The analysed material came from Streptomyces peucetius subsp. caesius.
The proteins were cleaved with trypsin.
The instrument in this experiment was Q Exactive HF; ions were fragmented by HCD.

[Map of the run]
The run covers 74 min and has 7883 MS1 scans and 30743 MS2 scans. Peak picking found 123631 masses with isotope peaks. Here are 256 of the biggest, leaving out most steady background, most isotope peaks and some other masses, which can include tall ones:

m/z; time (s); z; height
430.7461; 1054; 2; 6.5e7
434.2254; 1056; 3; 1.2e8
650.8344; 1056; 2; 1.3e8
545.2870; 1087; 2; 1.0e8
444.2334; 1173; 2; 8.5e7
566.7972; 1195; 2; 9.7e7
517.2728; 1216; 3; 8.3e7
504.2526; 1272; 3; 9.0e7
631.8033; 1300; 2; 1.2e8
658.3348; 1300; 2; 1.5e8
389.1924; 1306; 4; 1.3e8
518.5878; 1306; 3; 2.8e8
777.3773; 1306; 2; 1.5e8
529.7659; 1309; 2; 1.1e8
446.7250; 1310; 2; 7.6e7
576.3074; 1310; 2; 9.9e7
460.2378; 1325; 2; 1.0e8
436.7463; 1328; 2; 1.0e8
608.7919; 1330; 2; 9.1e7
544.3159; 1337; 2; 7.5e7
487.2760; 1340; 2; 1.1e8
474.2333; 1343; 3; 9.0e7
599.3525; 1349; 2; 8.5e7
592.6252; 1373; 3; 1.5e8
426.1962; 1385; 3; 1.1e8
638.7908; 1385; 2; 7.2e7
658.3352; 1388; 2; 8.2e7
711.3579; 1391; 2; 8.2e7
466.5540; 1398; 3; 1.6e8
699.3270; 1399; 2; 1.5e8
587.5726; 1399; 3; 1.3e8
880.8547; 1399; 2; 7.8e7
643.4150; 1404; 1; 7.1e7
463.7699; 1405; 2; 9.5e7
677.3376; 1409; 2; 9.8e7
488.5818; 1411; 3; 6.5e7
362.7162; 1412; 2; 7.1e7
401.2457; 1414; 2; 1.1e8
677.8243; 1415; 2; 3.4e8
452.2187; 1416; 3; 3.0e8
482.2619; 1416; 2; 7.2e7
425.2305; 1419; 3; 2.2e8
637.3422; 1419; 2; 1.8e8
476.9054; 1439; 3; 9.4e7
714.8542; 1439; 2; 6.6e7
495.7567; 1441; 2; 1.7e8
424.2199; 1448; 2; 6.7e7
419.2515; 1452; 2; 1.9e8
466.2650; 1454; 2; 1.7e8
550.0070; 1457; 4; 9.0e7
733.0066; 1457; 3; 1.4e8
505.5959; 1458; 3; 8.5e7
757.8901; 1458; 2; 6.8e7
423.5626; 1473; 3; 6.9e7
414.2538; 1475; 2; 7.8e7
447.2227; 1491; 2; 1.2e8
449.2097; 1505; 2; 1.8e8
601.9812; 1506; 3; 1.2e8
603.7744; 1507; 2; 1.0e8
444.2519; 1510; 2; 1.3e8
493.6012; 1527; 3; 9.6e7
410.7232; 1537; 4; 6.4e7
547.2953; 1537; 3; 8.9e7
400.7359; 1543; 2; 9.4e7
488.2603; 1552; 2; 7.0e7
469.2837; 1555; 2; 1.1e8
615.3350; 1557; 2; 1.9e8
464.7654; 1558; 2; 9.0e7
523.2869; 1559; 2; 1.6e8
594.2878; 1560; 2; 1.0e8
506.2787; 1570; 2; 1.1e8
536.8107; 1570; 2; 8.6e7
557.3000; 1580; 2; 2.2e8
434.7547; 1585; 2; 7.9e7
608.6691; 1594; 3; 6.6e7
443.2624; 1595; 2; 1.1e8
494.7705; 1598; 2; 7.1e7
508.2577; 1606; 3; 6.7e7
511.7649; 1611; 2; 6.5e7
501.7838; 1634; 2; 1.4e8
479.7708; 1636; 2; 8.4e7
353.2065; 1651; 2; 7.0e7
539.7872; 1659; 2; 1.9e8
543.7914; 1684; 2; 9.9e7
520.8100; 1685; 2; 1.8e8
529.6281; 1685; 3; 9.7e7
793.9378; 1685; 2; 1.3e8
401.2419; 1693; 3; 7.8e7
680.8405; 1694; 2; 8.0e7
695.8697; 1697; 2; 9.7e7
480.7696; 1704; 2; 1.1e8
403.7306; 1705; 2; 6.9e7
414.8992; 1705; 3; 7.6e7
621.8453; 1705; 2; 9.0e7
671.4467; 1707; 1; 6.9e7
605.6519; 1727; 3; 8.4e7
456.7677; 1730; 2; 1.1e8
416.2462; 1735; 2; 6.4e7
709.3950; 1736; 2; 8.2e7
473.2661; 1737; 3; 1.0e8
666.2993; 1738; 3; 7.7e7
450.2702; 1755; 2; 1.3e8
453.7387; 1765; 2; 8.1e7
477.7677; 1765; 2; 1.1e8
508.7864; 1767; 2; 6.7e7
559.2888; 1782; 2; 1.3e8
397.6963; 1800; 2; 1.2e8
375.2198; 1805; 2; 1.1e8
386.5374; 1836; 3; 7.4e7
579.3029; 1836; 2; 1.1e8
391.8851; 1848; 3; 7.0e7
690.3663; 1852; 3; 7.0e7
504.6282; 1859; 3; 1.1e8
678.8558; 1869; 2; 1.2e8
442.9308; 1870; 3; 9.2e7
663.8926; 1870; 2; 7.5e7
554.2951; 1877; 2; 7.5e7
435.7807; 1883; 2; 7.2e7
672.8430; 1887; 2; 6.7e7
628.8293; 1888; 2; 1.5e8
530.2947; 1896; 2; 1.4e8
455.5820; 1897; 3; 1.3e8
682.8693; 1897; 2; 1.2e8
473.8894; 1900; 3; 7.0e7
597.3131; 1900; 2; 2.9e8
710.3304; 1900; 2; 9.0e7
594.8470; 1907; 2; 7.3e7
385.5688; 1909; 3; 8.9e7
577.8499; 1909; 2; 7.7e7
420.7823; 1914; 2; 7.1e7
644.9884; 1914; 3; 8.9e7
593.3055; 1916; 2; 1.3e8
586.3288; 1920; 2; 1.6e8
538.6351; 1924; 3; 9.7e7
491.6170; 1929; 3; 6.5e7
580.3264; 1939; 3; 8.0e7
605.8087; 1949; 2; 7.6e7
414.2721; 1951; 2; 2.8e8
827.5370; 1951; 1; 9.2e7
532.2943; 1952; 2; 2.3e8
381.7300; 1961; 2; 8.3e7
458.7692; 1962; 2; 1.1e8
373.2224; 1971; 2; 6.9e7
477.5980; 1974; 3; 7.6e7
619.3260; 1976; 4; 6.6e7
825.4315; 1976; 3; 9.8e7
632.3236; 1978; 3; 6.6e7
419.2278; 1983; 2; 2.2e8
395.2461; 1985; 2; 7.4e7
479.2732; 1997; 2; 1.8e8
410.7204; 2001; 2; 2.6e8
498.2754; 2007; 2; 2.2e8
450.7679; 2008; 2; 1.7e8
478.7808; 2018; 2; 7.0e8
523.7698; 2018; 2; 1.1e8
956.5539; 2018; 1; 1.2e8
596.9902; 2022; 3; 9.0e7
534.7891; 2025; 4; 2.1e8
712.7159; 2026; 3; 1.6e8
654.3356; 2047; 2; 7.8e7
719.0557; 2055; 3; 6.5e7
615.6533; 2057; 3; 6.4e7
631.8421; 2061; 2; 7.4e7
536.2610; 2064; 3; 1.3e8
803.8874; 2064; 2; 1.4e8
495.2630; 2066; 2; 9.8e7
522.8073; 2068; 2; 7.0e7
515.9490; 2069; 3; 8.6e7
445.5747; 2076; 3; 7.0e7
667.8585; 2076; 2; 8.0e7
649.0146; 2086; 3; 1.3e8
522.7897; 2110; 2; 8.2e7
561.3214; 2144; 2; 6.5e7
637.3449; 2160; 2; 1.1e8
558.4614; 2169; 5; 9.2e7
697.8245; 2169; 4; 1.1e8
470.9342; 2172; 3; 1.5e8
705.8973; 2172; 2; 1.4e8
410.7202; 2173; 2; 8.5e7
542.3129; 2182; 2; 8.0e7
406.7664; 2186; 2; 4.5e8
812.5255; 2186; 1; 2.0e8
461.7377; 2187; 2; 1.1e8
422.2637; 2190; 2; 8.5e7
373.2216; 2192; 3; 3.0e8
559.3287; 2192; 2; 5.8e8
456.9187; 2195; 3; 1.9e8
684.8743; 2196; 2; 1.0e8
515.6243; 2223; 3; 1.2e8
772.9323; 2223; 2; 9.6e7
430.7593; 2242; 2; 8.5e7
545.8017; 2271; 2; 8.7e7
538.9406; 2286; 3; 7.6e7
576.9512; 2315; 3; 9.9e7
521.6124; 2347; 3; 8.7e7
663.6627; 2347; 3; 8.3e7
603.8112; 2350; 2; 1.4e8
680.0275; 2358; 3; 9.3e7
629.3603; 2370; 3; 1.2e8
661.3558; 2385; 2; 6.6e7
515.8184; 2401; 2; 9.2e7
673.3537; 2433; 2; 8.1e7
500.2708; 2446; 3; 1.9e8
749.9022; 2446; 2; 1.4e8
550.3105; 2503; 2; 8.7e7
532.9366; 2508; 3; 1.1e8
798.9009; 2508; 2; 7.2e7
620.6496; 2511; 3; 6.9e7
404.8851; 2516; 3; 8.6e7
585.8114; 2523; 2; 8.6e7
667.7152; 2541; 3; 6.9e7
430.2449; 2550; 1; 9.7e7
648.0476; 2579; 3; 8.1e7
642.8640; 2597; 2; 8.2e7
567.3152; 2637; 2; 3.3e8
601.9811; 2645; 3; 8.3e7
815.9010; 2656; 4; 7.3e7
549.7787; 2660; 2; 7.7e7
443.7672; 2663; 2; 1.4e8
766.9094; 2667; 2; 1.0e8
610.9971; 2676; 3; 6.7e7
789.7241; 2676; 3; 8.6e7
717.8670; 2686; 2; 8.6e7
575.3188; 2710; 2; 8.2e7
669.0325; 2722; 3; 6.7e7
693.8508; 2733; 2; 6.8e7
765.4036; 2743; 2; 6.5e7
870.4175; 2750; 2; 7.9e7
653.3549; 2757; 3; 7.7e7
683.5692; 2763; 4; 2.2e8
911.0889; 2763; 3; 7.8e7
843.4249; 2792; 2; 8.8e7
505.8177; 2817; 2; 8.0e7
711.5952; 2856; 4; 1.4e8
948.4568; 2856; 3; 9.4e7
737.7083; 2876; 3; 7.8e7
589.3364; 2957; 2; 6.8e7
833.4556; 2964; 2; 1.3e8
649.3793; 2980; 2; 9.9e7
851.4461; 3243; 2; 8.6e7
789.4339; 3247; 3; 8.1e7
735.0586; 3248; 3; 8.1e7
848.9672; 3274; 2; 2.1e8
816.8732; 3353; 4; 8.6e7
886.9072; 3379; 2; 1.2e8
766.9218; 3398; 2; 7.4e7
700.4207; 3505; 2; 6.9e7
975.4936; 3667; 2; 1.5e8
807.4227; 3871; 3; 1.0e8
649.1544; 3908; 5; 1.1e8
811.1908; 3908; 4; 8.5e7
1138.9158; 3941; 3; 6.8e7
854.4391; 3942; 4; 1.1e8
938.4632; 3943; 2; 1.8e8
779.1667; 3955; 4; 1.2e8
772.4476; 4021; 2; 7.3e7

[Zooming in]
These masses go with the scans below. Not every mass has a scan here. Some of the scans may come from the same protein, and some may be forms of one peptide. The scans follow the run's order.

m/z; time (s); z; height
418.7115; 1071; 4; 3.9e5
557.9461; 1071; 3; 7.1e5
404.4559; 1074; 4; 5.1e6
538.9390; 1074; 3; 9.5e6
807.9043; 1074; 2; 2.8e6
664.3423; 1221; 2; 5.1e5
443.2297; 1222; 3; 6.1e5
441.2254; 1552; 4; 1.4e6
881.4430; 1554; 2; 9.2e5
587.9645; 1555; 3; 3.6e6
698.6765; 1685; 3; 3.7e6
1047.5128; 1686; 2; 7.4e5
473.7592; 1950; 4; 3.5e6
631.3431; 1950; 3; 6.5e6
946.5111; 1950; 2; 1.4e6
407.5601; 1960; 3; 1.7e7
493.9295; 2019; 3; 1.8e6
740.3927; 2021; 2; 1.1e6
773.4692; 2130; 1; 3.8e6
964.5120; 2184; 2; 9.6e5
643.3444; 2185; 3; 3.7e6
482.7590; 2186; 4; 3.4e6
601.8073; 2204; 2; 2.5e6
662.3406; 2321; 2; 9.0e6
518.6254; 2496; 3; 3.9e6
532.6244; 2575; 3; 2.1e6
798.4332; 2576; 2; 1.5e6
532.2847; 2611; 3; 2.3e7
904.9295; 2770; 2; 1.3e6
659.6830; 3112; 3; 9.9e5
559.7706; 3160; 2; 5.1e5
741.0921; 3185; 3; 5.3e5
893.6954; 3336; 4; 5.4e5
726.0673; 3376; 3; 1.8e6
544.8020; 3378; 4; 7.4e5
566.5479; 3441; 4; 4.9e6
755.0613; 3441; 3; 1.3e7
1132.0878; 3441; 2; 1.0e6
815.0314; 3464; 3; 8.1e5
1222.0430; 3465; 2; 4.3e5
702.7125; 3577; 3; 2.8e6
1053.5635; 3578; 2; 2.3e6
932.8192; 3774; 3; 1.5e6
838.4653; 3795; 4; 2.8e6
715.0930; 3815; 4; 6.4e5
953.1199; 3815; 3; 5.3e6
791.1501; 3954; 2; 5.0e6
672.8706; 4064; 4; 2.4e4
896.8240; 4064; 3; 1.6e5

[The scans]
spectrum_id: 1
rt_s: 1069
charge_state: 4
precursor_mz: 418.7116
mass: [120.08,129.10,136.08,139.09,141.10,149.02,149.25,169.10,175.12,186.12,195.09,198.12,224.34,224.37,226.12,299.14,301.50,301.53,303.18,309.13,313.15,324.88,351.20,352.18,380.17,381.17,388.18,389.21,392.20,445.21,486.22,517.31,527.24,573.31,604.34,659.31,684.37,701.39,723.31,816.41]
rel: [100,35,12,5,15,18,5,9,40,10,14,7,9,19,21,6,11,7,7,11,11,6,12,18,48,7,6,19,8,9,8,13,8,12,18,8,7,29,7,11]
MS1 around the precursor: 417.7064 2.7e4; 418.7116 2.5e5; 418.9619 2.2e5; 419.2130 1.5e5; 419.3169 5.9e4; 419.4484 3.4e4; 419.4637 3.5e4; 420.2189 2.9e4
Candidate peptides: none found

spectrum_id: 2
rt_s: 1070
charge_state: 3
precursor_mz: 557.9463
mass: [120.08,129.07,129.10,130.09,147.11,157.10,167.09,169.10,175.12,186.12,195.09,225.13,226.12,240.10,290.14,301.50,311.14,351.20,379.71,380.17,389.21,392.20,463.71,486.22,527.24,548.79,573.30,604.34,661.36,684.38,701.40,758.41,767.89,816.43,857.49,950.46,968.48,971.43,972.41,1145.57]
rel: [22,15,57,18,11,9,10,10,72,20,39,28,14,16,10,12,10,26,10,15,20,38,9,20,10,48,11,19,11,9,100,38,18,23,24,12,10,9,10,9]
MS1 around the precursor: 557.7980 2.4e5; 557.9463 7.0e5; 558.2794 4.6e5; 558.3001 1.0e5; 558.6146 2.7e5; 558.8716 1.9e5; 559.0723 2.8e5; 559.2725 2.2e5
Candidate peptides:
#1 HGGGAFSGK[Carbamidomethyl]DPSKVDR | 70%
#2 something unlisted | 30%
Protein: S-adenosylmethionine synthase (samII, Q05H71), if the peptide is right
Marked peaks: immonium F 120.08, internal-GA 129.07, a2 167.09, y1 175.12, b2 195.09, y2 290.14, y6^2 351.20, b5 380.17, y3 389.21, b10^2 486.22, b6 527.24, y10^2 573.30, y5 604.34, y6-NH3 684.38, y6 701.40, y15^2 767.89, y7 816.43, b10 971.43, y10 1145.57

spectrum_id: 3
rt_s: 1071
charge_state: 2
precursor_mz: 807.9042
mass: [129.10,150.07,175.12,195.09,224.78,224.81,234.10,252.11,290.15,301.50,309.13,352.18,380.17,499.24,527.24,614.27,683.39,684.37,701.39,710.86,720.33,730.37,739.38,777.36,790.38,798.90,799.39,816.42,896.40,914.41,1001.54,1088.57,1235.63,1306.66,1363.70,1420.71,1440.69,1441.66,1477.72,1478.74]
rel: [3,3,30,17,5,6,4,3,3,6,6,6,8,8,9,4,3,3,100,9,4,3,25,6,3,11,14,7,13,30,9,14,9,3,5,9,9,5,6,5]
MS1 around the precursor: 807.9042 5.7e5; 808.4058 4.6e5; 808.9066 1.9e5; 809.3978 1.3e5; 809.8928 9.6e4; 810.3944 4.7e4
Candidate peptides:
#1 HGGGAFSGKDPSKVDR | 99%
Protein: S-adenosylmethionine synthase (samII, Q05H71)
Marked peaks: y1 175.12, b2 195.09, b3-H2O 234.10, b3 252.11, y2 290.15, b4 309.13, a5 352.18, b5 380.17, a6 499.24, b6 527.24, b7 614.27, y6-H2O 683.39, y6-NH3 684.37, y6 701.39, y14^2 710.86, y15-H2O^2 730.37, y15^2 739.38, prec-H2O^2 798.90, b9 799.39, y7 816.42, b10-H2O 896.40, b10 914.41, y9 1001.54, y10 1088.57, y11 1235.63, y12 1306.66, y13 1363.70, y14 1420.71, b15 1440.69, y15 1477.72

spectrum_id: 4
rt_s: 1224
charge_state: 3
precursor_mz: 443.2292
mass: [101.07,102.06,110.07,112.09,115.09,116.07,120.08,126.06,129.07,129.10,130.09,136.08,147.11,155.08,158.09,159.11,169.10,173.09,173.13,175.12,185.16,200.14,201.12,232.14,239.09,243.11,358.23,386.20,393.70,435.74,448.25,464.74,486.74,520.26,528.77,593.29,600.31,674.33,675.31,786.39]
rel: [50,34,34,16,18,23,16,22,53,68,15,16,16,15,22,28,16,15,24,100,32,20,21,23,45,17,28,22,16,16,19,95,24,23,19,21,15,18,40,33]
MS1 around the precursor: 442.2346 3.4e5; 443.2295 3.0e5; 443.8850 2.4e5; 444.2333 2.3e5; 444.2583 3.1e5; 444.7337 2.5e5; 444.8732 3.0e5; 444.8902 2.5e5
Candidate peptides:
#1 AGNLSVNSHSSVR | 99%
Protein: Aldehyde dehydrogenase family protein (OGH68_06725, A0ABY6I5C3)
Marked peaks: a2 101.07, immonium H 110.07, immonium R-NH3 112.09, b2 129.07, y1-NH3 158.09, y1 175.12, b3 243.11, y7^2 393.70, y4 448.25, y9^2 486.74, y11^2 600.31, y7 786.39

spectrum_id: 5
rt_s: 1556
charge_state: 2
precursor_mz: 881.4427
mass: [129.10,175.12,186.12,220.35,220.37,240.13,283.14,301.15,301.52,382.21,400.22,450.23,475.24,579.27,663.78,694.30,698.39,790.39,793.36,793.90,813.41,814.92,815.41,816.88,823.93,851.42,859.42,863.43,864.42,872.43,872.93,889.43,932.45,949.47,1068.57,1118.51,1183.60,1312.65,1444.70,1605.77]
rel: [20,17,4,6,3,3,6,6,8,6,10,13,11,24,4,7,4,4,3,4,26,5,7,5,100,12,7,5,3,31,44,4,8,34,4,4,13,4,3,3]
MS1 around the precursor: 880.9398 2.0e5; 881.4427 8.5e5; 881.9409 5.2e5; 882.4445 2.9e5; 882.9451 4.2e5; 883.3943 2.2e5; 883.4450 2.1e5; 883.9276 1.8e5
Candidate peptides:
#1 DGKVGGIADVRDETSSR | 99%
Marked peaks: y1 175.12, internal-GK 186.12, b3-H2O 283.14, b3 301.15, b4-H2O 382.21, b4 400.22, y4 450.23, y8^2 475.24, y5 579.27, y6 694.30, b9 813.41, y16-H2O^2 814.92, y16-NH3^2 815.41, y16^2 823.93, prec-H2O^2 872.43, prec-NH3^2 872.93, y8-NH3 932.45, y8 949.47, y10-NH3 1118.51, b12 1183.60, b13 1312.65, y14-NH3 1444.70

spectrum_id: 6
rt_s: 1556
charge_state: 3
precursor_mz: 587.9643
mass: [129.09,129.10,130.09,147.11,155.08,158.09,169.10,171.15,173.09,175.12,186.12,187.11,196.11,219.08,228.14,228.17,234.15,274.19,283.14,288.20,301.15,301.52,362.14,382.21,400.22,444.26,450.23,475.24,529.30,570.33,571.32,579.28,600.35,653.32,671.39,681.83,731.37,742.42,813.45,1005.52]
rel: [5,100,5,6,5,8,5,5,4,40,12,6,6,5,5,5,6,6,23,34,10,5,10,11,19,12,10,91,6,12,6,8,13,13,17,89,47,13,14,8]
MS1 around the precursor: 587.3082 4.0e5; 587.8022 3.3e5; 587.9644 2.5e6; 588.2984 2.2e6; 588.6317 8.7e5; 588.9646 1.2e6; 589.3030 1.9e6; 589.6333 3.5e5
Same neutral mass as scan 5, at another charge and at about the same time. Shared peaks include scan 5's b3, b4, y1, y4, y5 and y8^2.
Candidate peptides:
#1 DGKVGGIADVRDETSSR | 90%
Marked peaks: y1-NH3 158.09, y1 175.12, internal-GK 186.12, internal-GGI 228.14, internal-KV 228.17, b3-H2O 283.14, b3 301.15, b4-H2O 382.21, b4 400.22, y4 450.23, y8^2 475.24, y5 579.28, y12^2 653.32, y13^2 681.83, y14^2 731.37
Looks chimeric with: DVM[Oxidation]AAAGVPTAR, charge 2, m/z 587.80; its peaks: b3 362.14, y4 444.26, y6 600.35, y7 671.39, y8 742.42

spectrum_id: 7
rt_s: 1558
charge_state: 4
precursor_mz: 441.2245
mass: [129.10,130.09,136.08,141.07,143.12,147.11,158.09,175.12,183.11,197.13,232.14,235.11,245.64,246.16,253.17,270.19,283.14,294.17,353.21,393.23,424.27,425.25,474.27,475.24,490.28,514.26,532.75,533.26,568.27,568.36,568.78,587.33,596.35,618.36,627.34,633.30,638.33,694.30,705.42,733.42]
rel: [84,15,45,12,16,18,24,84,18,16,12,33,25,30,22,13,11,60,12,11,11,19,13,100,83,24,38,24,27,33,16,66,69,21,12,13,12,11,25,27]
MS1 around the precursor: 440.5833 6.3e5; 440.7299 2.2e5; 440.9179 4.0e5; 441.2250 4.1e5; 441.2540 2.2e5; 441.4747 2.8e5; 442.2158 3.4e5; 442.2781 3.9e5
The same neutral mass as scan 5, in a different charge state and at about the same time. Recurring here: scan 5's y1, y6 and y8^2.
Candidate peptides:
#1 DGKVGGIADVRDETSSR | 90%
Marked peaks: y1-NH3 158.09, y1 175.12, b3-H2O 283.14, y8^2 475.24, b6 514.26, y9^2 532.75, y10^2 568.27, b7 627.34, y6 694.30
Looks chimeric with: IRPSAAHPPFAR, charge 3, m/z 440.58; its peaks: y2 246.16, b2 270.19, y3 393.23, y4 490.28, y5 587.33, b6 596.35

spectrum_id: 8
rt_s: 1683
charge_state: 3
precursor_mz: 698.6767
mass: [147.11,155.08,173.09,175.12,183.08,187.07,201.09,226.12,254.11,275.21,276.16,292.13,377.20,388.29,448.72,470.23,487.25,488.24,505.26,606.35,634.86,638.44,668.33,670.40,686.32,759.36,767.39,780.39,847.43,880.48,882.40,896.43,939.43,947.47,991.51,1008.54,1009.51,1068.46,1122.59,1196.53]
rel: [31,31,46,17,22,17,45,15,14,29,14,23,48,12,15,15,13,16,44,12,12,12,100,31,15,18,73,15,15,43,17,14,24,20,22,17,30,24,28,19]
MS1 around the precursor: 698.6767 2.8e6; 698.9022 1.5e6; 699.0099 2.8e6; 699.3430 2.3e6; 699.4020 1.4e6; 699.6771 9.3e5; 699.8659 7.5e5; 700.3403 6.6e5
Candidate peptides:
#1 EAAETRNQGEQLVYQTEK | 99%
Marked peaks: y1 147.11, a2 173.09, b2-H2O 183.08, internal-GE 187.07, b2 201.09, b3-H2O 254.11, y2 276.16, internal-YQ 292.13, y3 377.20, y4-H2O 487.25, y4-NH3 488.24, y4 505.26, y5 668.33, y6 767.39, y14^2 847.43, y7 880.48, b8-H2O 882.40, b9-H2O 939.43, y16^2 947.47, y8-NH3 991.51, y8 1008.54, b10-H2O 1068.46, b11-H2O 1196.53

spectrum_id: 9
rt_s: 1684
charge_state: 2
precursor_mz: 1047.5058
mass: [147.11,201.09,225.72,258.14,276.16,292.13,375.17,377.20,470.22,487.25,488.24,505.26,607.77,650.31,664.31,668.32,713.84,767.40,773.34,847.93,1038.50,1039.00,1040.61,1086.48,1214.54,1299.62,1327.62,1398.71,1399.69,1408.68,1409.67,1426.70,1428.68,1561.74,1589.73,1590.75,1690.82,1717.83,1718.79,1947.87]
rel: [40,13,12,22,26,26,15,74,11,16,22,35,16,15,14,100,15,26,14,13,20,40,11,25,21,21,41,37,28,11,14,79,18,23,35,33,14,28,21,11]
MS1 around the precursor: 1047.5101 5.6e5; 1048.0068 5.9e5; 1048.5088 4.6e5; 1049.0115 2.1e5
The same neutral mass as scan 8, in a different charge state and at about the same time. Shared peaks include that scan's b2, y1, y2, y3, y4, y5 and y6.
Candidate peptides:
#1 EAAETRNQGEQLVYQTEK | 90%
Marked peaks: y1 147.11, b2 201.09, y2-H2O 258.14, y2 276.16, internal-YQ 292.13, y3 377.20, b9-H2O^2 470.22, y4-H2O 487.25, y4-NH3 488.24, y4 505.26, b11^2 607.77, y5-H2O 650.31, b12^2 664.31, y5 668.32, b13^2 713.84, y6 767.40, prec-H2O^2 1038.50, prec-NH3^2 1039.00, b10 1086.48, b11 1214.54, a12 1299.62, b12 1327.62, b13-H2O 1408.68, b13-NH3 1409.67, b13 1426.70, b15 1717.83, b17 1947.87

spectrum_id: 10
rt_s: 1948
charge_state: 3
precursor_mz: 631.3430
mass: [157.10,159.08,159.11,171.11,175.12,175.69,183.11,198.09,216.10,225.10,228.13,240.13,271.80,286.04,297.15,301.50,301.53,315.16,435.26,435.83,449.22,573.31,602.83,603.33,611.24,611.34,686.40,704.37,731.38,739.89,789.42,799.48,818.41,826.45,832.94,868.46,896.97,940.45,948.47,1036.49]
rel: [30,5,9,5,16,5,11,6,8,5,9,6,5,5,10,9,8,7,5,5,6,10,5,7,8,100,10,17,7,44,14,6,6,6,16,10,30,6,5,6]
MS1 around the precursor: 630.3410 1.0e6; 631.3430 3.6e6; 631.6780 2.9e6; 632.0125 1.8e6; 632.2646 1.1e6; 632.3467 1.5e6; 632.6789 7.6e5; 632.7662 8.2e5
Candidate peptides:
#1 VGASVAADHREILGINNR | 99%
Marked peaks: b2 157.10, internal-AS 159.08, internal-VA 171.11, y1 175.12, internal-GAS-H2O 198.09, internal-GAS 216.10, b3 228.13, b4-H2O 297.15, b4 315.16, y5 573.31, y10-NH3^2 602.83, y10-NH3^2 M+1 603.33, y10^2 611.34, y6 686.40, y12^2 704.37, y13-NH3^2 731.38, y13^2 739.89, y14^2 789.42, y7 799.48, y15^2 832.94, y16^2 868.46, y17^2 896.97

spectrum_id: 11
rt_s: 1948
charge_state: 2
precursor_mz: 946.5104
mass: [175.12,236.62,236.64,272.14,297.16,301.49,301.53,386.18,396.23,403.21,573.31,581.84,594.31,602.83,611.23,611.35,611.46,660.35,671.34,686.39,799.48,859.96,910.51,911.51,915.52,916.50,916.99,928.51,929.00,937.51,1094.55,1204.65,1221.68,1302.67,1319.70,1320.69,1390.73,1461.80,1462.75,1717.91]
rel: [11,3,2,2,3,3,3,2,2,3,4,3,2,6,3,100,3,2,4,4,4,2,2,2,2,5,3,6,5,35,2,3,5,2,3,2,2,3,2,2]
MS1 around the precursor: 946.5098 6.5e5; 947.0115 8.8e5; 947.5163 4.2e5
Same neutral mass as scan 10, at another charge and at about the same time. Recurring here: that scan's y1, y5, y6, y7 and y10^2.
Candidate peptides:
#1 VGASVAADHREILGINNR | 90%
Marked peaks: y1 175.12, y2-NH3 272.14, b4-H2O 297.16, y3-NH3 386.18, b5-H2O 396.23, y3 403.21, y5 573.31, y10-NH3^2 602.83, y10^2 611.35, b13^2 660.35, b8 671.34, y6 686.39, y7 799.48, y8-H2O 910.51, y8-H2O M+1 911.51, y8 928.51, prec-H2O^2 937.51, y10-NH3 1204.65, y10 1221.68, b13-NH3 1302.67, b13 1319.70, y12-NH3 1390.73, b17 1717.91

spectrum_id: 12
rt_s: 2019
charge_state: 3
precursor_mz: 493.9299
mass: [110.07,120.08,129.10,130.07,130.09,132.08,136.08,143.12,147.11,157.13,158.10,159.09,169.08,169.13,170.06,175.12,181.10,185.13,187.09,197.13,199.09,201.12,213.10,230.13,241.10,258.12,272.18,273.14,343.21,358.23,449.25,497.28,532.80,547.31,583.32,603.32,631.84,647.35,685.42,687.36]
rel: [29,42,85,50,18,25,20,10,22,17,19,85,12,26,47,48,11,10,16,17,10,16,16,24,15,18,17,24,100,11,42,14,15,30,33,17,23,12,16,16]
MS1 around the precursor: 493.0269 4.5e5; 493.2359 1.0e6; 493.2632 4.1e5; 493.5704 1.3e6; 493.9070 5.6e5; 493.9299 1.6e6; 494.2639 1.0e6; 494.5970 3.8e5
Candidate peptides:
#1 WAEPVPDGPTVRR | 99%
Protein: Acyltransferase (OGH68_30775, A0ABY6IEI6)
Marked peaks: immonium W 159.09, y1 175.12, a2 230.13, b2 258.12, y6^2 343.21, y8^2 449.25, y10^2 547.31, y11-NH3^2 603.32, y12^2 647.35, y6 685.42

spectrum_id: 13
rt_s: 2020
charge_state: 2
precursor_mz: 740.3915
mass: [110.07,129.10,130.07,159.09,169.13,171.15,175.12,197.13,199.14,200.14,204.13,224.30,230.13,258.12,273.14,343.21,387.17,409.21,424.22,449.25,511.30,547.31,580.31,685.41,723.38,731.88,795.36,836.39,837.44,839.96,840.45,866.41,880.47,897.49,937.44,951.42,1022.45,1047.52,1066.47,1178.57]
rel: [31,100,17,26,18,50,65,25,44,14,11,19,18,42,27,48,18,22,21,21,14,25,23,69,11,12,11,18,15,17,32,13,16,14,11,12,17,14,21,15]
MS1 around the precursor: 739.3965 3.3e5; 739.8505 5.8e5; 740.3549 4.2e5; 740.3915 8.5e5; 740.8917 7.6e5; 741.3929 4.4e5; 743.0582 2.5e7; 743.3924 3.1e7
Same neutral mass as scan 12, at another charge and at about the same time. Shared peaks include scan 12's b2, y1, y6, y6^2, y8^2 and y10^2.
Candidate peptides:
#1 WAEPVPDGPTVRR | 90%
Protein: Acyltransferase (OGH68_30775, A0ABY6IEI6)
Marked peaks: immonium W 159.09, y1 175.12, a2 230.13, b2 258.12, y6^2 343.21, b3 387.17, internal-PVPD 409.21, y8^2 449.25, y10^2 547.31, y6 685.41, prec-NH3^2 731.88, y8-NH3 880.47, y8 897.49

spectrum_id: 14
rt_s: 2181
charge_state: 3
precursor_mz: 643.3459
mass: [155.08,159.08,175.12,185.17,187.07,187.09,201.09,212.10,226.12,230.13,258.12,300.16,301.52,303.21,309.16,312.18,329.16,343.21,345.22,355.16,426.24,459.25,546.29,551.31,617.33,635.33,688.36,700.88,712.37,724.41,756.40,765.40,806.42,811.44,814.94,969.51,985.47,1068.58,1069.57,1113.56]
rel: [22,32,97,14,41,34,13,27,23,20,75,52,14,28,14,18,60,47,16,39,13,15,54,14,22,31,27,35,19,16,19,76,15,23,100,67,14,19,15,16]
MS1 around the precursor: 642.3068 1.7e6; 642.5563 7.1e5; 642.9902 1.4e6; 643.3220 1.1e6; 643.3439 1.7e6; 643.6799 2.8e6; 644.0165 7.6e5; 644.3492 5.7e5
Candidate peptides:
#1 DAIVEGLRDGTLAAPHHR | 99%
Marked peaks: a2 159.08, y1 175.12, b2 187.07, b3 300.16, y2 312.18, y4 546.29, y5 617.33, y6 688.36, y13^2 700.88, y14-H2O^2 756.40, y14^2 765.40, y15-NH3^2 806.42, y15^2 814.94, b9 969.51

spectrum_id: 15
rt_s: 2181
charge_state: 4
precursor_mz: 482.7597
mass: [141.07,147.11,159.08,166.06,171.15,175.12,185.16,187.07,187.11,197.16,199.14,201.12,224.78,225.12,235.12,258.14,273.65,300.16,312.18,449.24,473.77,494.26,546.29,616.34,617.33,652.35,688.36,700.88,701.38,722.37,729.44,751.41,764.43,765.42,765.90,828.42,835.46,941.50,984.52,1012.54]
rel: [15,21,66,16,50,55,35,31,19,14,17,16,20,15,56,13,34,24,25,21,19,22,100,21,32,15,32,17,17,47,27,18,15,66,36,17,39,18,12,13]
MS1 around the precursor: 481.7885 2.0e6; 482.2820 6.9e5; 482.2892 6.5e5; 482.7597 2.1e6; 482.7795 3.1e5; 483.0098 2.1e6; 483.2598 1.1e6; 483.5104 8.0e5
Same neutral mass as scan 14, at another charge and at about the same time. The peaks in common include scan 14's b2, b3, y1, y2, y4, y5, y6 and y13^2.
Candidate peptides:
#1 DAIVEGLRDGTLAAPHHR | 99%
Marked peaks: a2 159.08, y1 175.12, b2 187.07, y3^2 225.12, internal-PH 235.12, y4^2 273.65, b3 300.16, y2 312.18, y3 449.24, y4 546.29, y5 617.33, y6 688.36, y13^2 700.88, y13^2 M+1 701.38, y9-H2O 941.50

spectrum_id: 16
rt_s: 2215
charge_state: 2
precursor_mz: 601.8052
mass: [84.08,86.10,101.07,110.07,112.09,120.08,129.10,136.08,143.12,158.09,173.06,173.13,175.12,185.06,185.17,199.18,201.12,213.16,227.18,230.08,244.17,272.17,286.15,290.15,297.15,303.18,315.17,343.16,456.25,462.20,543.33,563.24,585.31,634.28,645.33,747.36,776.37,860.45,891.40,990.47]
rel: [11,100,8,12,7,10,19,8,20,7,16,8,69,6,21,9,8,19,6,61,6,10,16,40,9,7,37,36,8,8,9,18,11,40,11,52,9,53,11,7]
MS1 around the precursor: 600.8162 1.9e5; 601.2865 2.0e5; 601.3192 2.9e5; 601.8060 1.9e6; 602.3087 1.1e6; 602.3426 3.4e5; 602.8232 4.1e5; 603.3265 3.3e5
Candidate peptides:
#1 DGGIILATGDDR | 99%
Marked peaks: immonium L/I 86.10, immonium R-NH3 112.09, y1-NH3 158.09, b2 173.06, y1 175.12, internal-II-CO 199.18, internal-II 227.18, b3 230.08, y2 290.15, a4 315.17, b4 343.16, b5 456.25, y4 462.20, y5 563.24, y6 634.28, y7 747.36, y8 860.45

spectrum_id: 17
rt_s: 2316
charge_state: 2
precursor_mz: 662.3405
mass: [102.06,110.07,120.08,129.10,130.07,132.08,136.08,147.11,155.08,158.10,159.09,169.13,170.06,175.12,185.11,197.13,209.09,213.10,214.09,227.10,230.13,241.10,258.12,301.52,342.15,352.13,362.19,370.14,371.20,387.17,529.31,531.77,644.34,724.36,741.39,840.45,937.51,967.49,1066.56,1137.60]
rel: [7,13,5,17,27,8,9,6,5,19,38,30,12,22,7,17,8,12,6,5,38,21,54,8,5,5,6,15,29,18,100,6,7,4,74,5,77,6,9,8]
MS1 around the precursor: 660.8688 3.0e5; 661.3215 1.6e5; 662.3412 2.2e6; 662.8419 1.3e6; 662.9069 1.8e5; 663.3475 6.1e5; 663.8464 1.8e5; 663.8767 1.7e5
Relative to scan 12, this peptide measures about 156.10 Da lighter. Recurring here: scan 12's b2 and y1. Moved by the same mass, divided by the ion's charge: scan 12's y6 to 529.31 (y5 here), y8^2 to 371.20 (y7^2 here).
Candidate peptides:
#1 WAEPVPDGPTVR | 99%
Protein: Acyltransferase (OGH68_30775, A0ABY6IEI6)
Marked peaks: immonium E 102.06, internal-GP 155.08, immonium W 159.09, internal-PV-CO 169.13, y1 175.12, internal-PV 197.13, internal-EP-H2O 209.09, internal-EP 227.10, a2 230.13, b2 258.12, y7-H2O^2 362.19, y7^2 371.20, b3 387.17, y5 529.31, y6 644.34, y7-NH3 724.36, y7 741.39, y8 840.45, y9 937.51, y10 1066.56, y11 1137.60

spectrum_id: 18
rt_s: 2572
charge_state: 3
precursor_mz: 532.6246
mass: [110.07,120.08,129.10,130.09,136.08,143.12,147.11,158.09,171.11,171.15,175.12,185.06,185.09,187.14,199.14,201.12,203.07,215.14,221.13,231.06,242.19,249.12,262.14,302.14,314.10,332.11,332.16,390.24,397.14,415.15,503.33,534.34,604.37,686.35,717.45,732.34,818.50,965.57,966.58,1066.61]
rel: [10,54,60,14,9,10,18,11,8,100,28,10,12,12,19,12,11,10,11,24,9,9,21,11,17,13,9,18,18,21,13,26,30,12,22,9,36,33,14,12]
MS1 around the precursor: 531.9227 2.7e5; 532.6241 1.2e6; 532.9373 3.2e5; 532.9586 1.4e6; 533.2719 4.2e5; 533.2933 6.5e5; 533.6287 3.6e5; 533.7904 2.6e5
Candidate peptides:
#1 VVDDTTFTITLKDK | 99%
Marked peaks: immonium F 120.08, y1-H2O 129.10, y1-NH3 130.09, y1 147.11, a2 171.15, internal-TI-CO 187.14, b2 199.14, internal-DD-CO 203.07, internal-TI 215.14, internal-TF-CO 221.13, internal-DD 231.06, internal-LK 242.19, internal-TF 249.12, y2 262.14, internal-DDT-H2O 314.10, internal-DDT 332.11, y3 390.24, y5 604.37, y6 717.45, y7 818.50, y8 965.57, y9 1066.61

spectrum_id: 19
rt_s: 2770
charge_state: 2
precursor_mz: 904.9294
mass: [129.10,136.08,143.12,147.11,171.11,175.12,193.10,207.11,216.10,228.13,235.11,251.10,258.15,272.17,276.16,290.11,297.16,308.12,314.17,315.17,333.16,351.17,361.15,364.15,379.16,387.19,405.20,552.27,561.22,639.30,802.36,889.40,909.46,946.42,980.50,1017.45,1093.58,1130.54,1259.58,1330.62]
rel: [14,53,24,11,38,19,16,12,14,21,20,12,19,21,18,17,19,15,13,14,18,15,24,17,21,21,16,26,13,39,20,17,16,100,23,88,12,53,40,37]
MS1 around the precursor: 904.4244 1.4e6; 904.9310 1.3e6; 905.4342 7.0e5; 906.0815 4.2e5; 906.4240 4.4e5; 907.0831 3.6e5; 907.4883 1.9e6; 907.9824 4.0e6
Candidate peptides:
#1 VAGSYAELAGSYSFEEK isolated at M+1 | 90%
Marked peaks: y1-H2O 129.10, immonium Y 136.08, a2 143.12, y1 147.11, b2 171.11, internal-YA-CO 207.11, internal-AGS 216.10, b3 228.13, internal-YA 235.11, internal-SY 251.10, y2-H2O 258.15, y2 276.16, internal-GSY-H2O 290.11, b4-H2O 297.16, internal-GSY 308.12, internal-AEL 314.17, b4 315.17, internal-YAE 364.15, internal-AGSY 379.16, y3-H2O 387.19, y3 405.20, y4 552.27, y5 639.30, y6 802.36, y7 889.40, y8 946.42, y9 1017.45, y10 1130.54, y11 1259.58, y12 1330.62

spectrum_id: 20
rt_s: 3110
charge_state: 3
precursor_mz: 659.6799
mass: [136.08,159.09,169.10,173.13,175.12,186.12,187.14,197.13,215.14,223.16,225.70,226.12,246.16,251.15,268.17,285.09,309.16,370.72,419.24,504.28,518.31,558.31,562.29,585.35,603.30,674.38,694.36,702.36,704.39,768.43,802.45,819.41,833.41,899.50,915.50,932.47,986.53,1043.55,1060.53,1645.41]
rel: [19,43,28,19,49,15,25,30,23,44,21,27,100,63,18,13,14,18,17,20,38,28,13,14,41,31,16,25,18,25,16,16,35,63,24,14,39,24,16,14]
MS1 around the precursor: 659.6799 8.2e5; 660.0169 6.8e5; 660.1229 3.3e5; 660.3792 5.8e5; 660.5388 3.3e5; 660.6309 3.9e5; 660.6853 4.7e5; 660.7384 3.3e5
Candidate peptides:
#1 HLPAVWDTASPQTVLDAR | 99%
Marked peaks: immonium W 159.09, internal-PA 169.10, y1 175.12, a2 223.16, internal-PQ 226.12, y2 246.16, b2 251.15, internal-PAV 268.17, b4 419.24, b5 518.31, y6 674.38, b6 704.39, y7 802.45, b7 819.41, y8 899.50, y9 986.53, b10-H2O 1060.53

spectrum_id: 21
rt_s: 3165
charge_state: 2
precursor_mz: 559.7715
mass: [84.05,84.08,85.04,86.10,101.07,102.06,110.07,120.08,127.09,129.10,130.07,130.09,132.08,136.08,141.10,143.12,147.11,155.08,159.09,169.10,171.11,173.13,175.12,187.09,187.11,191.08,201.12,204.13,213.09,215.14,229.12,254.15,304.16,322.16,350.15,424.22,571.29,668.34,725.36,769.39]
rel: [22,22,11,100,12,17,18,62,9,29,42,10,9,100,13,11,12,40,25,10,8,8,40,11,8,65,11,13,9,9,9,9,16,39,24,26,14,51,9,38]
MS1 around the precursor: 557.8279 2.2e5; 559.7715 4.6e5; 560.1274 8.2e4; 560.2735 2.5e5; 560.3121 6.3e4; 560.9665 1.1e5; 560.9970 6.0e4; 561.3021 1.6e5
Candidate peptides:
#1 YWTPFGGYK | 98%
Protein: Aldehyde dehydrogenase family protein (OGH68_06725, A0ABY6I5C3)
Marked peaks: immonium K-NH3 84.08, immonium F 120.08, y1-H2O 129.10, y1-NH3 130.09, immonium Y 136.08, y1 147.11, immonium W 159.09, a2 322.16, b2 350.15, y4 424.22, y5 571.29, y6 668.34, y7 769.39

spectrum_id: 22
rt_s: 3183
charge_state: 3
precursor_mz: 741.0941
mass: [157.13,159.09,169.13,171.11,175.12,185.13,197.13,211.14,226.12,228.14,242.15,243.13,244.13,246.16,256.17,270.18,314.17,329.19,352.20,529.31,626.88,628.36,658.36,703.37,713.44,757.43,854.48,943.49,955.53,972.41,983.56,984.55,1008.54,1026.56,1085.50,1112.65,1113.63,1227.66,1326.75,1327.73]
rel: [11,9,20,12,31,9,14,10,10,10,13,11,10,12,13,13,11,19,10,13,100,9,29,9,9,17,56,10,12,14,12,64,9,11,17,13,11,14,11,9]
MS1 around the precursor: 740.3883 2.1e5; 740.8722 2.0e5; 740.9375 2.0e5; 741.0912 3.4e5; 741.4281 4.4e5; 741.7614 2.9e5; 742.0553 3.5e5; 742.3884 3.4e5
Candidate peptides:
#1 AALEAGLAVVVDKPIAGTAVEAR | 90%
Marked peaks: y1 175.12, internal-AGL 242.15, y2 246.16, b3 256.17, internal-AVV 270.18, internal-ALE 314.17, y7 703.37, y20^2 983.56, y10 984.55, y11 1112.65, y12 1227.66, y13 1326.75

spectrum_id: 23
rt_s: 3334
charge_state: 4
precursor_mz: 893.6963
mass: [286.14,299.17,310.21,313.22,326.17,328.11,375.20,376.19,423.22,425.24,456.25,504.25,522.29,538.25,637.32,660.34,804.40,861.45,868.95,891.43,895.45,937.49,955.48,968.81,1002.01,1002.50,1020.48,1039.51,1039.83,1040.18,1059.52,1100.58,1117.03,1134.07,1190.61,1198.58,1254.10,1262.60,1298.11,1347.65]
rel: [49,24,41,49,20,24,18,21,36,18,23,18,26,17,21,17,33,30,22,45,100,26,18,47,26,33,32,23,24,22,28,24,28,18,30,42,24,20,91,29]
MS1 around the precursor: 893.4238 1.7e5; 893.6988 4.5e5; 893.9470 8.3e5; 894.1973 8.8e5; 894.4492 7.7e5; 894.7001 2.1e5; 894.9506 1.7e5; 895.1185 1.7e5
Candidate peptides:
#1 AVGIDPDPLVAQYDDEHGGRPAPTPAAPLFEAER | 90%
Marked peaks: internal-GID 286.14, internal-VAQ 299.17, internal-PLV 310.21, internal-IDP 326.17, internal-DPD 328.11, y3 375.20, internal-PDPL 423.22, internal-DPLV 425.24, b5 456.25, y4 504.25, internal-PDPLV 522.29, y7 861.45, y17^2 868.95, y18^2 937.49, y27^3 968.81, y19^2 1002.01, y29^3 1039.51, y20^2 1059.52, y10 1100.58, y21^2 1117.03, y22^2 1198.58, y23-NH3^2 1254.10, y23^2 1262.60, y24^2 1298.11, y25^2 1347.65

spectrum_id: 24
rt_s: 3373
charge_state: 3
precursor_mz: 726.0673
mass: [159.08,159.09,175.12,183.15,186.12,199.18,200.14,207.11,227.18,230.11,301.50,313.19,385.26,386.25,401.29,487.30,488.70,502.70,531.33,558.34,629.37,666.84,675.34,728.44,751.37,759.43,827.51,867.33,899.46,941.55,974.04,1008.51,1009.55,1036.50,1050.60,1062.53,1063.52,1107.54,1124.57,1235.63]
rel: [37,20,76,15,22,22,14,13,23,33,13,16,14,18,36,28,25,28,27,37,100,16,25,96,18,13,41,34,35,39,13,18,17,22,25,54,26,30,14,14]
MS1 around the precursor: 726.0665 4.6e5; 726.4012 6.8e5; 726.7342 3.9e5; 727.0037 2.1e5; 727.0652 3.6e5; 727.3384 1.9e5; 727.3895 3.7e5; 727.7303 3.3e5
Candidate peptides:
#1 SAAYAMRWVAKNVVAAGLAAR | 99%
Protein: S-adenosylmethionine synthase (samII, Q05H71)
Marked peaks: b2 159.08, immonium W 159.09, y1 175.12, internal-AK 200.14, b3 230.11, internal-NVV 313.19, y5 487.30, y6 558.34, y7 629.37, b12-NH3^2 666.84, b12^2 675.34, y8 728.44, y9 827.51, y10 941.55, y18^2 974.04, a9 1008.51, y19^2 1009.55, b9 1036.50, b10 1107.54, b11 1235.63

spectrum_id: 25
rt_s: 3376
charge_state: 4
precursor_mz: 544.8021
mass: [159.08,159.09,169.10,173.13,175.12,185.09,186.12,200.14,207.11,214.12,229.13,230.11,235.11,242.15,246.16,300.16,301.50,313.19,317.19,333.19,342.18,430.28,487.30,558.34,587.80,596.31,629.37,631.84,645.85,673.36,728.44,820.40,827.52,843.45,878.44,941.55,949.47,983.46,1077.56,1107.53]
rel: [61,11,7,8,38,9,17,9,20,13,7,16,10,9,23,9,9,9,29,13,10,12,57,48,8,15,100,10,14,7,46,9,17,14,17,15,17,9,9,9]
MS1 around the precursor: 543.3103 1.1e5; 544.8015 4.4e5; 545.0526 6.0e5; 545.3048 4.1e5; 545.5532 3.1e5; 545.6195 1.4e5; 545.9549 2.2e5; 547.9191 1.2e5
The same neutral mass as scan 24, at another charge and at about the same time. Recurring here: scan 24's b3, b10, y1, y5, y6, y7, y8 and y10.
Candidate peptides:
#1 SAAYAMRWVAKNVVAAGLAAR | 99%
Protein: S-adenosylmethionine synthase (samII, Q05H71)
Marked peaks: b2 159.08, immonium W 159.09, y1 175.12, internal-NV-CO 186.12, internal-AK 200.14, internal-AY-CO 207.11, internal-NV 214.12, y2-NH3 229.13, b3 230.11, internal-AY 235.11, internal-VAA 242.15, y2 246.16, y3-NH3 300.16, internal-NVV 313.19, y3 317.19, y4 430.28, y5 487.30, y6 558.34, y7 629.37, y8 728.44, y10 941.55, b10 1107.53

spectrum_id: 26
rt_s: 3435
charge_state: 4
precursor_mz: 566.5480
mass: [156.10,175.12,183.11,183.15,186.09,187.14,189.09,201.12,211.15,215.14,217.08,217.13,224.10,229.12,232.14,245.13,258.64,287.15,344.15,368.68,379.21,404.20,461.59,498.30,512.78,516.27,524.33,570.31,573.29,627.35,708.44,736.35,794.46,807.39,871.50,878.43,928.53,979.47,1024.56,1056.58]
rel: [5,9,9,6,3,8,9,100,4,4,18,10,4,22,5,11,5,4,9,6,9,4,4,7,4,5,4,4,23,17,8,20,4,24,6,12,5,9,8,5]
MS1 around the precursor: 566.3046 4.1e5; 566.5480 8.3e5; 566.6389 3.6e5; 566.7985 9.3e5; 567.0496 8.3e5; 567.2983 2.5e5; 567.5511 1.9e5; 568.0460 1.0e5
Candidate peptides:
#1 DLDLLRPIYGQTAAYGHFGR | 99%
Protein: S-adenosylmethionine synthase (samII, Q05H71)
Marked peaks: y1 175.12, internal-PI-CO 183.15, internal-GQ 186.09, a2 201.12, internal-PI 211.15, b2 229.12, y2 232.14, y4^2 258.64, y5^2 287.15, b3 344.15, y6^2 368.68, y3 379.21, y7^2 404.20, internal-DLLR 498.30, y4 516.27, b5 570.31, y5 573.29, y6 736.35, y7 807.39, y8 878.43, y9 979.47

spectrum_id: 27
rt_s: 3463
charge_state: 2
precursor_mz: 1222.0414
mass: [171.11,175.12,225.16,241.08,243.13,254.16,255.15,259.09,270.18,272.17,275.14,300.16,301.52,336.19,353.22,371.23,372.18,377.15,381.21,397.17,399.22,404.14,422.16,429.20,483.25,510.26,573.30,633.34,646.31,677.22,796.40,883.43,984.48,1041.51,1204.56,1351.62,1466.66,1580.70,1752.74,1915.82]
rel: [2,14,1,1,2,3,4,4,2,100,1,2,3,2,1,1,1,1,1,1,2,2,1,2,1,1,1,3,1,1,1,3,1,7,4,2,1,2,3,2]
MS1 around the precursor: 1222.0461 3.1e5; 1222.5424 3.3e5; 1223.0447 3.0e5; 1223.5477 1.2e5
Candidate peptides:
#1 VGIEEYGDNDFYGTSYFVDPR | 99%
Protein: Acyltransferase (OGH68_30775, A0ABY6IEI6)
Marked peaks: internal-GI 171.11, y1 175.12, internal-EE-H2O 241.08, internal-IE 243.13, y2-H2O 254.16, y2-NH3 255.15, internal-EE 259.09, b3 270.18, y2 272.17, internal-GIE 300.16, a4 371.23, internal-IEE 372.18, internal-NDF 377.15, b4-H2O 381.21, b4 399.22, internal-EEY-H2O 404.14, internal-EEY 422.16, internal-GIEE 429.20, b5-H2O 510.26, y5 633.34, y6 796.40, y7 883.43, y8 984.48, y9 1041.51, y10 1204.56, y11 1351.62, y12 1466.66, y13 1580.70, y15 1752.74, y16 1915.82

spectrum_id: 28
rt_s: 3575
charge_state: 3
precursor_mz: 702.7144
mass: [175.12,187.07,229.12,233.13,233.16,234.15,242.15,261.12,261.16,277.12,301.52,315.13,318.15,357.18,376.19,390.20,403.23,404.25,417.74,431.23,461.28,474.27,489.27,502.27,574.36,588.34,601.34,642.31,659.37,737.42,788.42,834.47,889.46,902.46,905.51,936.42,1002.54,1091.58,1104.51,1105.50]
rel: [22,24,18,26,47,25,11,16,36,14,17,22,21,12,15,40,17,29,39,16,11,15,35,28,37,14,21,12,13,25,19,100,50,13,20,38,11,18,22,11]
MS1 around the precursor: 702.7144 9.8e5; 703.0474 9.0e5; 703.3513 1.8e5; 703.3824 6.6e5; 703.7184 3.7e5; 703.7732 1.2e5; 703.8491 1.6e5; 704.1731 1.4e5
Candidate peptides:
#1 LFEVVGEQIDAAPYGIAVSK | 99%
Marked peaks: internal-GE 187.07, internal-EV 229.12, internal-PY-CO 233.13, a2 233.16, y2 234.15, internal-QI 242.15, internal-PY 261.12, b2 261.16, internal-FE 277.12, internal-GEQ 315.13, internal-PYG 318.15, internal-QID 357.18, internal-FEV 376.19, b3 390.20, y4 404.25, y8^2 417.74, internal-PYGI 431.23, a4 461.28, b4 489.27, internal-PYGIA 502.27, y6 574.36, b5 588.34, internal-PYGIAV 601.34, y7 737.42, y8 834.47, b8 902.46, y9 905.51, y11 1091.58

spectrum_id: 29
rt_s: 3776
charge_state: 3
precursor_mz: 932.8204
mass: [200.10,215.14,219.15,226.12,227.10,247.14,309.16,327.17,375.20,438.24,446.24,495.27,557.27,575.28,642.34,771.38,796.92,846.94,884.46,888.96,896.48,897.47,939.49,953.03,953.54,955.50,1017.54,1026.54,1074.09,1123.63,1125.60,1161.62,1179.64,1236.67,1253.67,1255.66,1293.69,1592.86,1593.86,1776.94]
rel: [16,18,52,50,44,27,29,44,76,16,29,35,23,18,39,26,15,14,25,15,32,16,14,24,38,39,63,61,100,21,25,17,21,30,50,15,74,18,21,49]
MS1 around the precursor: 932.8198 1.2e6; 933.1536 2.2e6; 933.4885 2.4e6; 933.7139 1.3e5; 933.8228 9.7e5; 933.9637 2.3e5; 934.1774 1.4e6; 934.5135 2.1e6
Candidate peptides:
#1 FVQAPQTFTPSPEIGAVAALEFGPHGK | 99%
Marked peaks: internal-QA 200.10, a2 219.15, internal-PQ 226.12, internal-PE 227.10, b2 247.14, internal-PQT-H2O 309.16, internal-PQT 327.17, b3 375.20, y4 438.24, b4 446.24, y5 495.27, internal-PQTFT 575.28, y6 642.34, y7 771.38, y16^2 796.92, y8 884.46, y18^2 888.96, y19^2 939.49, y9 955.50, y10 1026.54, y11 1125.60, y13 1253.67, y16 1592.86, y16 M+1 1593.86, y18 1776.94

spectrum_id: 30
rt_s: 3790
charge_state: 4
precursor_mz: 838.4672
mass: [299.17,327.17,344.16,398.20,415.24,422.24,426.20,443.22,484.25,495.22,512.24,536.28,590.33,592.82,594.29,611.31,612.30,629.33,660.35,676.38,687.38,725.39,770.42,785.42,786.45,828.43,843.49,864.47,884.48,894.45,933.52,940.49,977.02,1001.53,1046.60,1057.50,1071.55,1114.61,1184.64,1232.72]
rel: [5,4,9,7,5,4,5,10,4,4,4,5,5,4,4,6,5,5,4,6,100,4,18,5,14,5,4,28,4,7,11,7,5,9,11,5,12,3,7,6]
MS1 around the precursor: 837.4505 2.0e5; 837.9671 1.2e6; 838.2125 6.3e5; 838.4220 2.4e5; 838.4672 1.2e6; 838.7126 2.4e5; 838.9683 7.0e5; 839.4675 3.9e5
Candidate peptides:
#1 VVAQMKDLDAIVIGQLDPATGVIHPPAQAPAGR isolated at M+2 | 90%
Marked peaks: internal-VAQ 299.17, internal-PATG 327.17, b10^2 536.28, b11^2 592.82, y16^2 770.42, y9 864.47, y18^2 884.48, y20^2 977.02, y10 1001.53, b10 1071.55, y11 1114.61, b11 1184.64

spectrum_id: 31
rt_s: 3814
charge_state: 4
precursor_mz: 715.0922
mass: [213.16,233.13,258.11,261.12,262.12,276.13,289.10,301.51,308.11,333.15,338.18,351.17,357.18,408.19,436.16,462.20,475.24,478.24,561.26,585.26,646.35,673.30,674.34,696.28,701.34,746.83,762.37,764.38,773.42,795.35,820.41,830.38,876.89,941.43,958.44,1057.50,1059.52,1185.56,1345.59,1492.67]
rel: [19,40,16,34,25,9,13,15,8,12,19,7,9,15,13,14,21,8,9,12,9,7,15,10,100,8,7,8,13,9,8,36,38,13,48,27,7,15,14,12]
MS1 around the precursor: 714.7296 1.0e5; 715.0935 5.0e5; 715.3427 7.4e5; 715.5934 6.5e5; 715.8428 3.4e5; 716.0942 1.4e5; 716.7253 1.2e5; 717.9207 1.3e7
Candidate peptides:
#1 VIGFQEVFNAPYFC[Carbamidomethyl]QVQEPEHYR | 99%
Protein: Acyltransferase (OGH68_30775, A0ABY6IEI6)
Marked peaks: b2 213.16, internal-PY-CO 233.13, internal-QE 258.11, internal-PY 261.12, internal-FN 262.12, internal-FQ 276.13, internal-C[Carbamidomethyl]Q 289.10, internal-FC[Carbamidomethyl] 308.11, internal-GFQ 333.15, y2 338.18, y5^2 351.17, internal-QEV 357.18, internal-PYF 408.19, internal-FC[Carbamidomethyl]Q 436.16, internal-GFQE 462.20, y3 475.24, a6 646.35, y10^2 673.30, b6 674.34, internal-PYFC[Carbamidomethyl]Q 696.28, y5 701.34, y11^2 746.83, b7 773.42, internal-PYFC[Carbamidomethyl]QV 795.35, y6 830.38, y13^2 876.89, y7 958.44, y8 1057.50, y9 1185.56, y10 1345.59, y11 1492.67

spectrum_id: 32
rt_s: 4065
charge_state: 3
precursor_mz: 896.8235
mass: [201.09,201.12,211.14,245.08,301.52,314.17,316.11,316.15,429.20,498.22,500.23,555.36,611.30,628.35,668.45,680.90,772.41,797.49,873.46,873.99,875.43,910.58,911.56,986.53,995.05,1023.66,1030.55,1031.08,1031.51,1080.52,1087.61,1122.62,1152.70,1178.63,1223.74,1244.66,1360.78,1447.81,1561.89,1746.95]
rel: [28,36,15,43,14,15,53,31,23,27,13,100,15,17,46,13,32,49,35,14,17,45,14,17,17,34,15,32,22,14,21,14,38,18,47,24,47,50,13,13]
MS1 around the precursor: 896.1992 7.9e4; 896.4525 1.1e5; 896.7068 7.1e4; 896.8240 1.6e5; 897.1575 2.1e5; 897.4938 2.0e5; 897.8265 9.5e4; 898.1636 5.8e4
Candidate peptides:
#1 TVDEALAELDALSHAELLELPIVAR | 99%
Marked peaks: internal-EA 201.09, b2 201.12, internal-LP 211.14, internal-DE 245.08, internal-EAL 314.17, internal-DEA 316.11, b3 316.15, internal-DEAL 429.20, b5-H2O 498.22, y5 555.36, b6-H2O 611.30, y6 668.45, y12^2 680.90, y7 797.49, y16^2 873.99, y8 910.58, y18-NH3^2 986.53, y18^2 995.05, y9 1023.66, y19^2 1030.55, y21^2 1122.62, y10 1152.70, y22-NH3^2 1178.63, y11 1223.74, y23^2 1244.66, y12 1360.78, y13 1447.81, y16 1746.95

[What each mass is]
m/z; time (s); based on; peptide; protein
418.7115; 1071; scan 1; unknown; -
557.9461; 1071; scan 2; HGGGAFSGK[Carbamidomethyl]DPSKVDR (uncertain); samII, if the peptide is right
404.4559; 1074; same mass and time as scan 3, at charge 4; HGGGAFSGKDPSKVDR; samII
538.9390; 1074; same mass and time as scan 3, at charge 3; HGGGAFSGKDPSKVDR; samII
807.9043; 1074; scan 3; HGGGAFSGKDPSKVDR; samII
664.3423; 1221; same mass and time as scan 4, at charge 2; AGNLSVNSHSSVR; Aldehyde dehydrogenase family protein (A0ABY6I5C3)
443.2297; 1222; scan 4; AGNLSVNSHSSVR; Aldehyde dehydrogenase family protein (A0ABY6I5C3)
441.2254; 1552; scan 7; DGKVGGIADVRDETSSR; -
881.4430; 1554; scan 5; DGKVGGIADVRDETSSR; -
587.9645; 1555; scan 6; DGKVGGIADVRDETSSR; -
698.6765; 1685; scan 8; EAAETRNQGEQLVYQTEK; -
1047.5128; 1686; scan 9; EAAETRNQGEQLVYQTEK; -
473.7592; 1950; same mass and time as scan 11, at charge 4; VGASVAADHREILGINNR; -
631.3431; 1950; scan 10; VGASVAADHREILGINNR; -
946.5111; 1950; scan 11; VGASVAADHREILGINNR; -
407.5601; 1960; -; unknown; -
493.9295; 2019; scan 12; WAEPVPDGPTVRR; Acyltransferase (A0ABY6IEI6)
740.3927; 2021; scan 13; WAEPVPDGPTVRR; Acyltransferase (A0ABY6IEI6)
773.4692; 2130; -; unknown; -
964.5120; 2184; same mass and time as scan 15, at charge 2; DAIVEGLRDGTLAAPHHR; -
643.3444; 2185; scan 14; DAIVEGLRDGTLAAPHHR; -
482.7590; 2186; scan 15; DAIVEGLRDGTLAAPHHR; -
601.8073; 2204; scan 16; DGGIILATGDDR; -
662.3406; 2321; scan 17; WAEPVPDGPTVR; Acyltransferase (A0ABY6IEI6)
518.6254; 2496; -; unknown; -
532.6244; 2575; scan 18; VVDDTTFTITLKDK; -
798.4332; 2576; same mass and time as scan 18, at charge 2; VVDDTTFTITLKDK; -
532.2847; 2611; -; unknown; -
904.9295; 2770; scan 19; VAGSYAELAGSYSFEEK isolated at M+1; -
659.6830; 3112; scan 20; HLPAVWDTASPQTVLDAR; -
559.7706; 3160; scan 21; YWTPFGGYK; Aldehyde dehydrogenase family protein (A0ABY6I5C3)
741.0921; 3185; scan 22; AALEAGLAVVVDKPIAGTAVEAR; -
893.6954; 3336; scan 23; AVGIDPDPLVAQYDDEHGGRPAPTPAAPLFEAER; -
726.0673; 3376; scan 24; SAAYAMRWVAKNVVAAGLAAR; samII
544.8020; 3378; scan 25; SAAYAMRWVAKNVVAAGLAAR; samII
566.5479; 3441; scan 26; DLDLLRPIYGQTAAYGHFGR; samII
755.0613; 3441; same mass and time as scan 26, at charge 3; DLDLLRPIYGQTAAYGHFGR; samII
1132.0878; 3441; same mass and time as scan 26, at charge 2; DLDLLRPIYGQTAAYGHFGR; samII
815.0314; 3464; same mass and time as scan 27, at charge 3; VGIEEYGDNDFYGTSYFVDPR; Acyltransferase (A0ABY6IEI6)
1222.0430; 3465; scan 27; VGIEEYGDNDFYGTSYFVDPR; Acyltransferase (A0ABY6IEI6)
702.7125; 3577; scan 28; LFEVVGEQIDAAPYGIAVSK; -
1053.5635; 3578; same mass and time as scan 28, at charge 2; LFEVVGEQIDAAPYGIAVSK; -
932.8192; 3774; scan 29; FVQAPQTFTPSPEIGAVAALEFGPHGK; -
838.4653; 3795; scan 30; VVAQMKDLDAIVIGQLDPATGVIHPPAQAPAGR isolated at M+2; -
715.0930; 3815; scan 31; VIGFQEVFNAPYFC[Carbamidomethyl]QVQEPEHYR; Acyltransferase (A0ABY6IEI6)
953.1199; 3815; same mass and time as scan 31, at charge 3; VIGFQEVFNAPYFC[Carbamidomethyl]QVQEPEHYR; Acyltransferase (A0ABY6IEI6)
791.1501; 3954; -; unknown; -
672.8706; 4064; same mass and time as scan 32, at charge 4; TVDEALAELDALSHAELLELPIVAR; -
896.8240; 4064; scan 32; TVDEALAELDALSHAELLELPIVAR; -

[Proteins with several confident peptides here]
- Scans 3, 24, 25 and 26: 3 peptides of S-adenosylmethionine synthase (samII, Q05H71). These scans cover residues 275-311 and 361-380 of its 402 residues. Scan 2 may belong here too.
- Scans 4 and 21: 2 peptides of Aldehyde dehydrogenase family protein (OGH68_06725, A0ABY6I5C3). These scans cover residues 406-427 of its 455 residues.
- Scans 12, 13, 17, 27 and 31: 4 peptides of Acyltransferase (OGH68_30775, A0ABY6IEI6). These scans cover residues 39-74 and 211-231 of its 280 residues.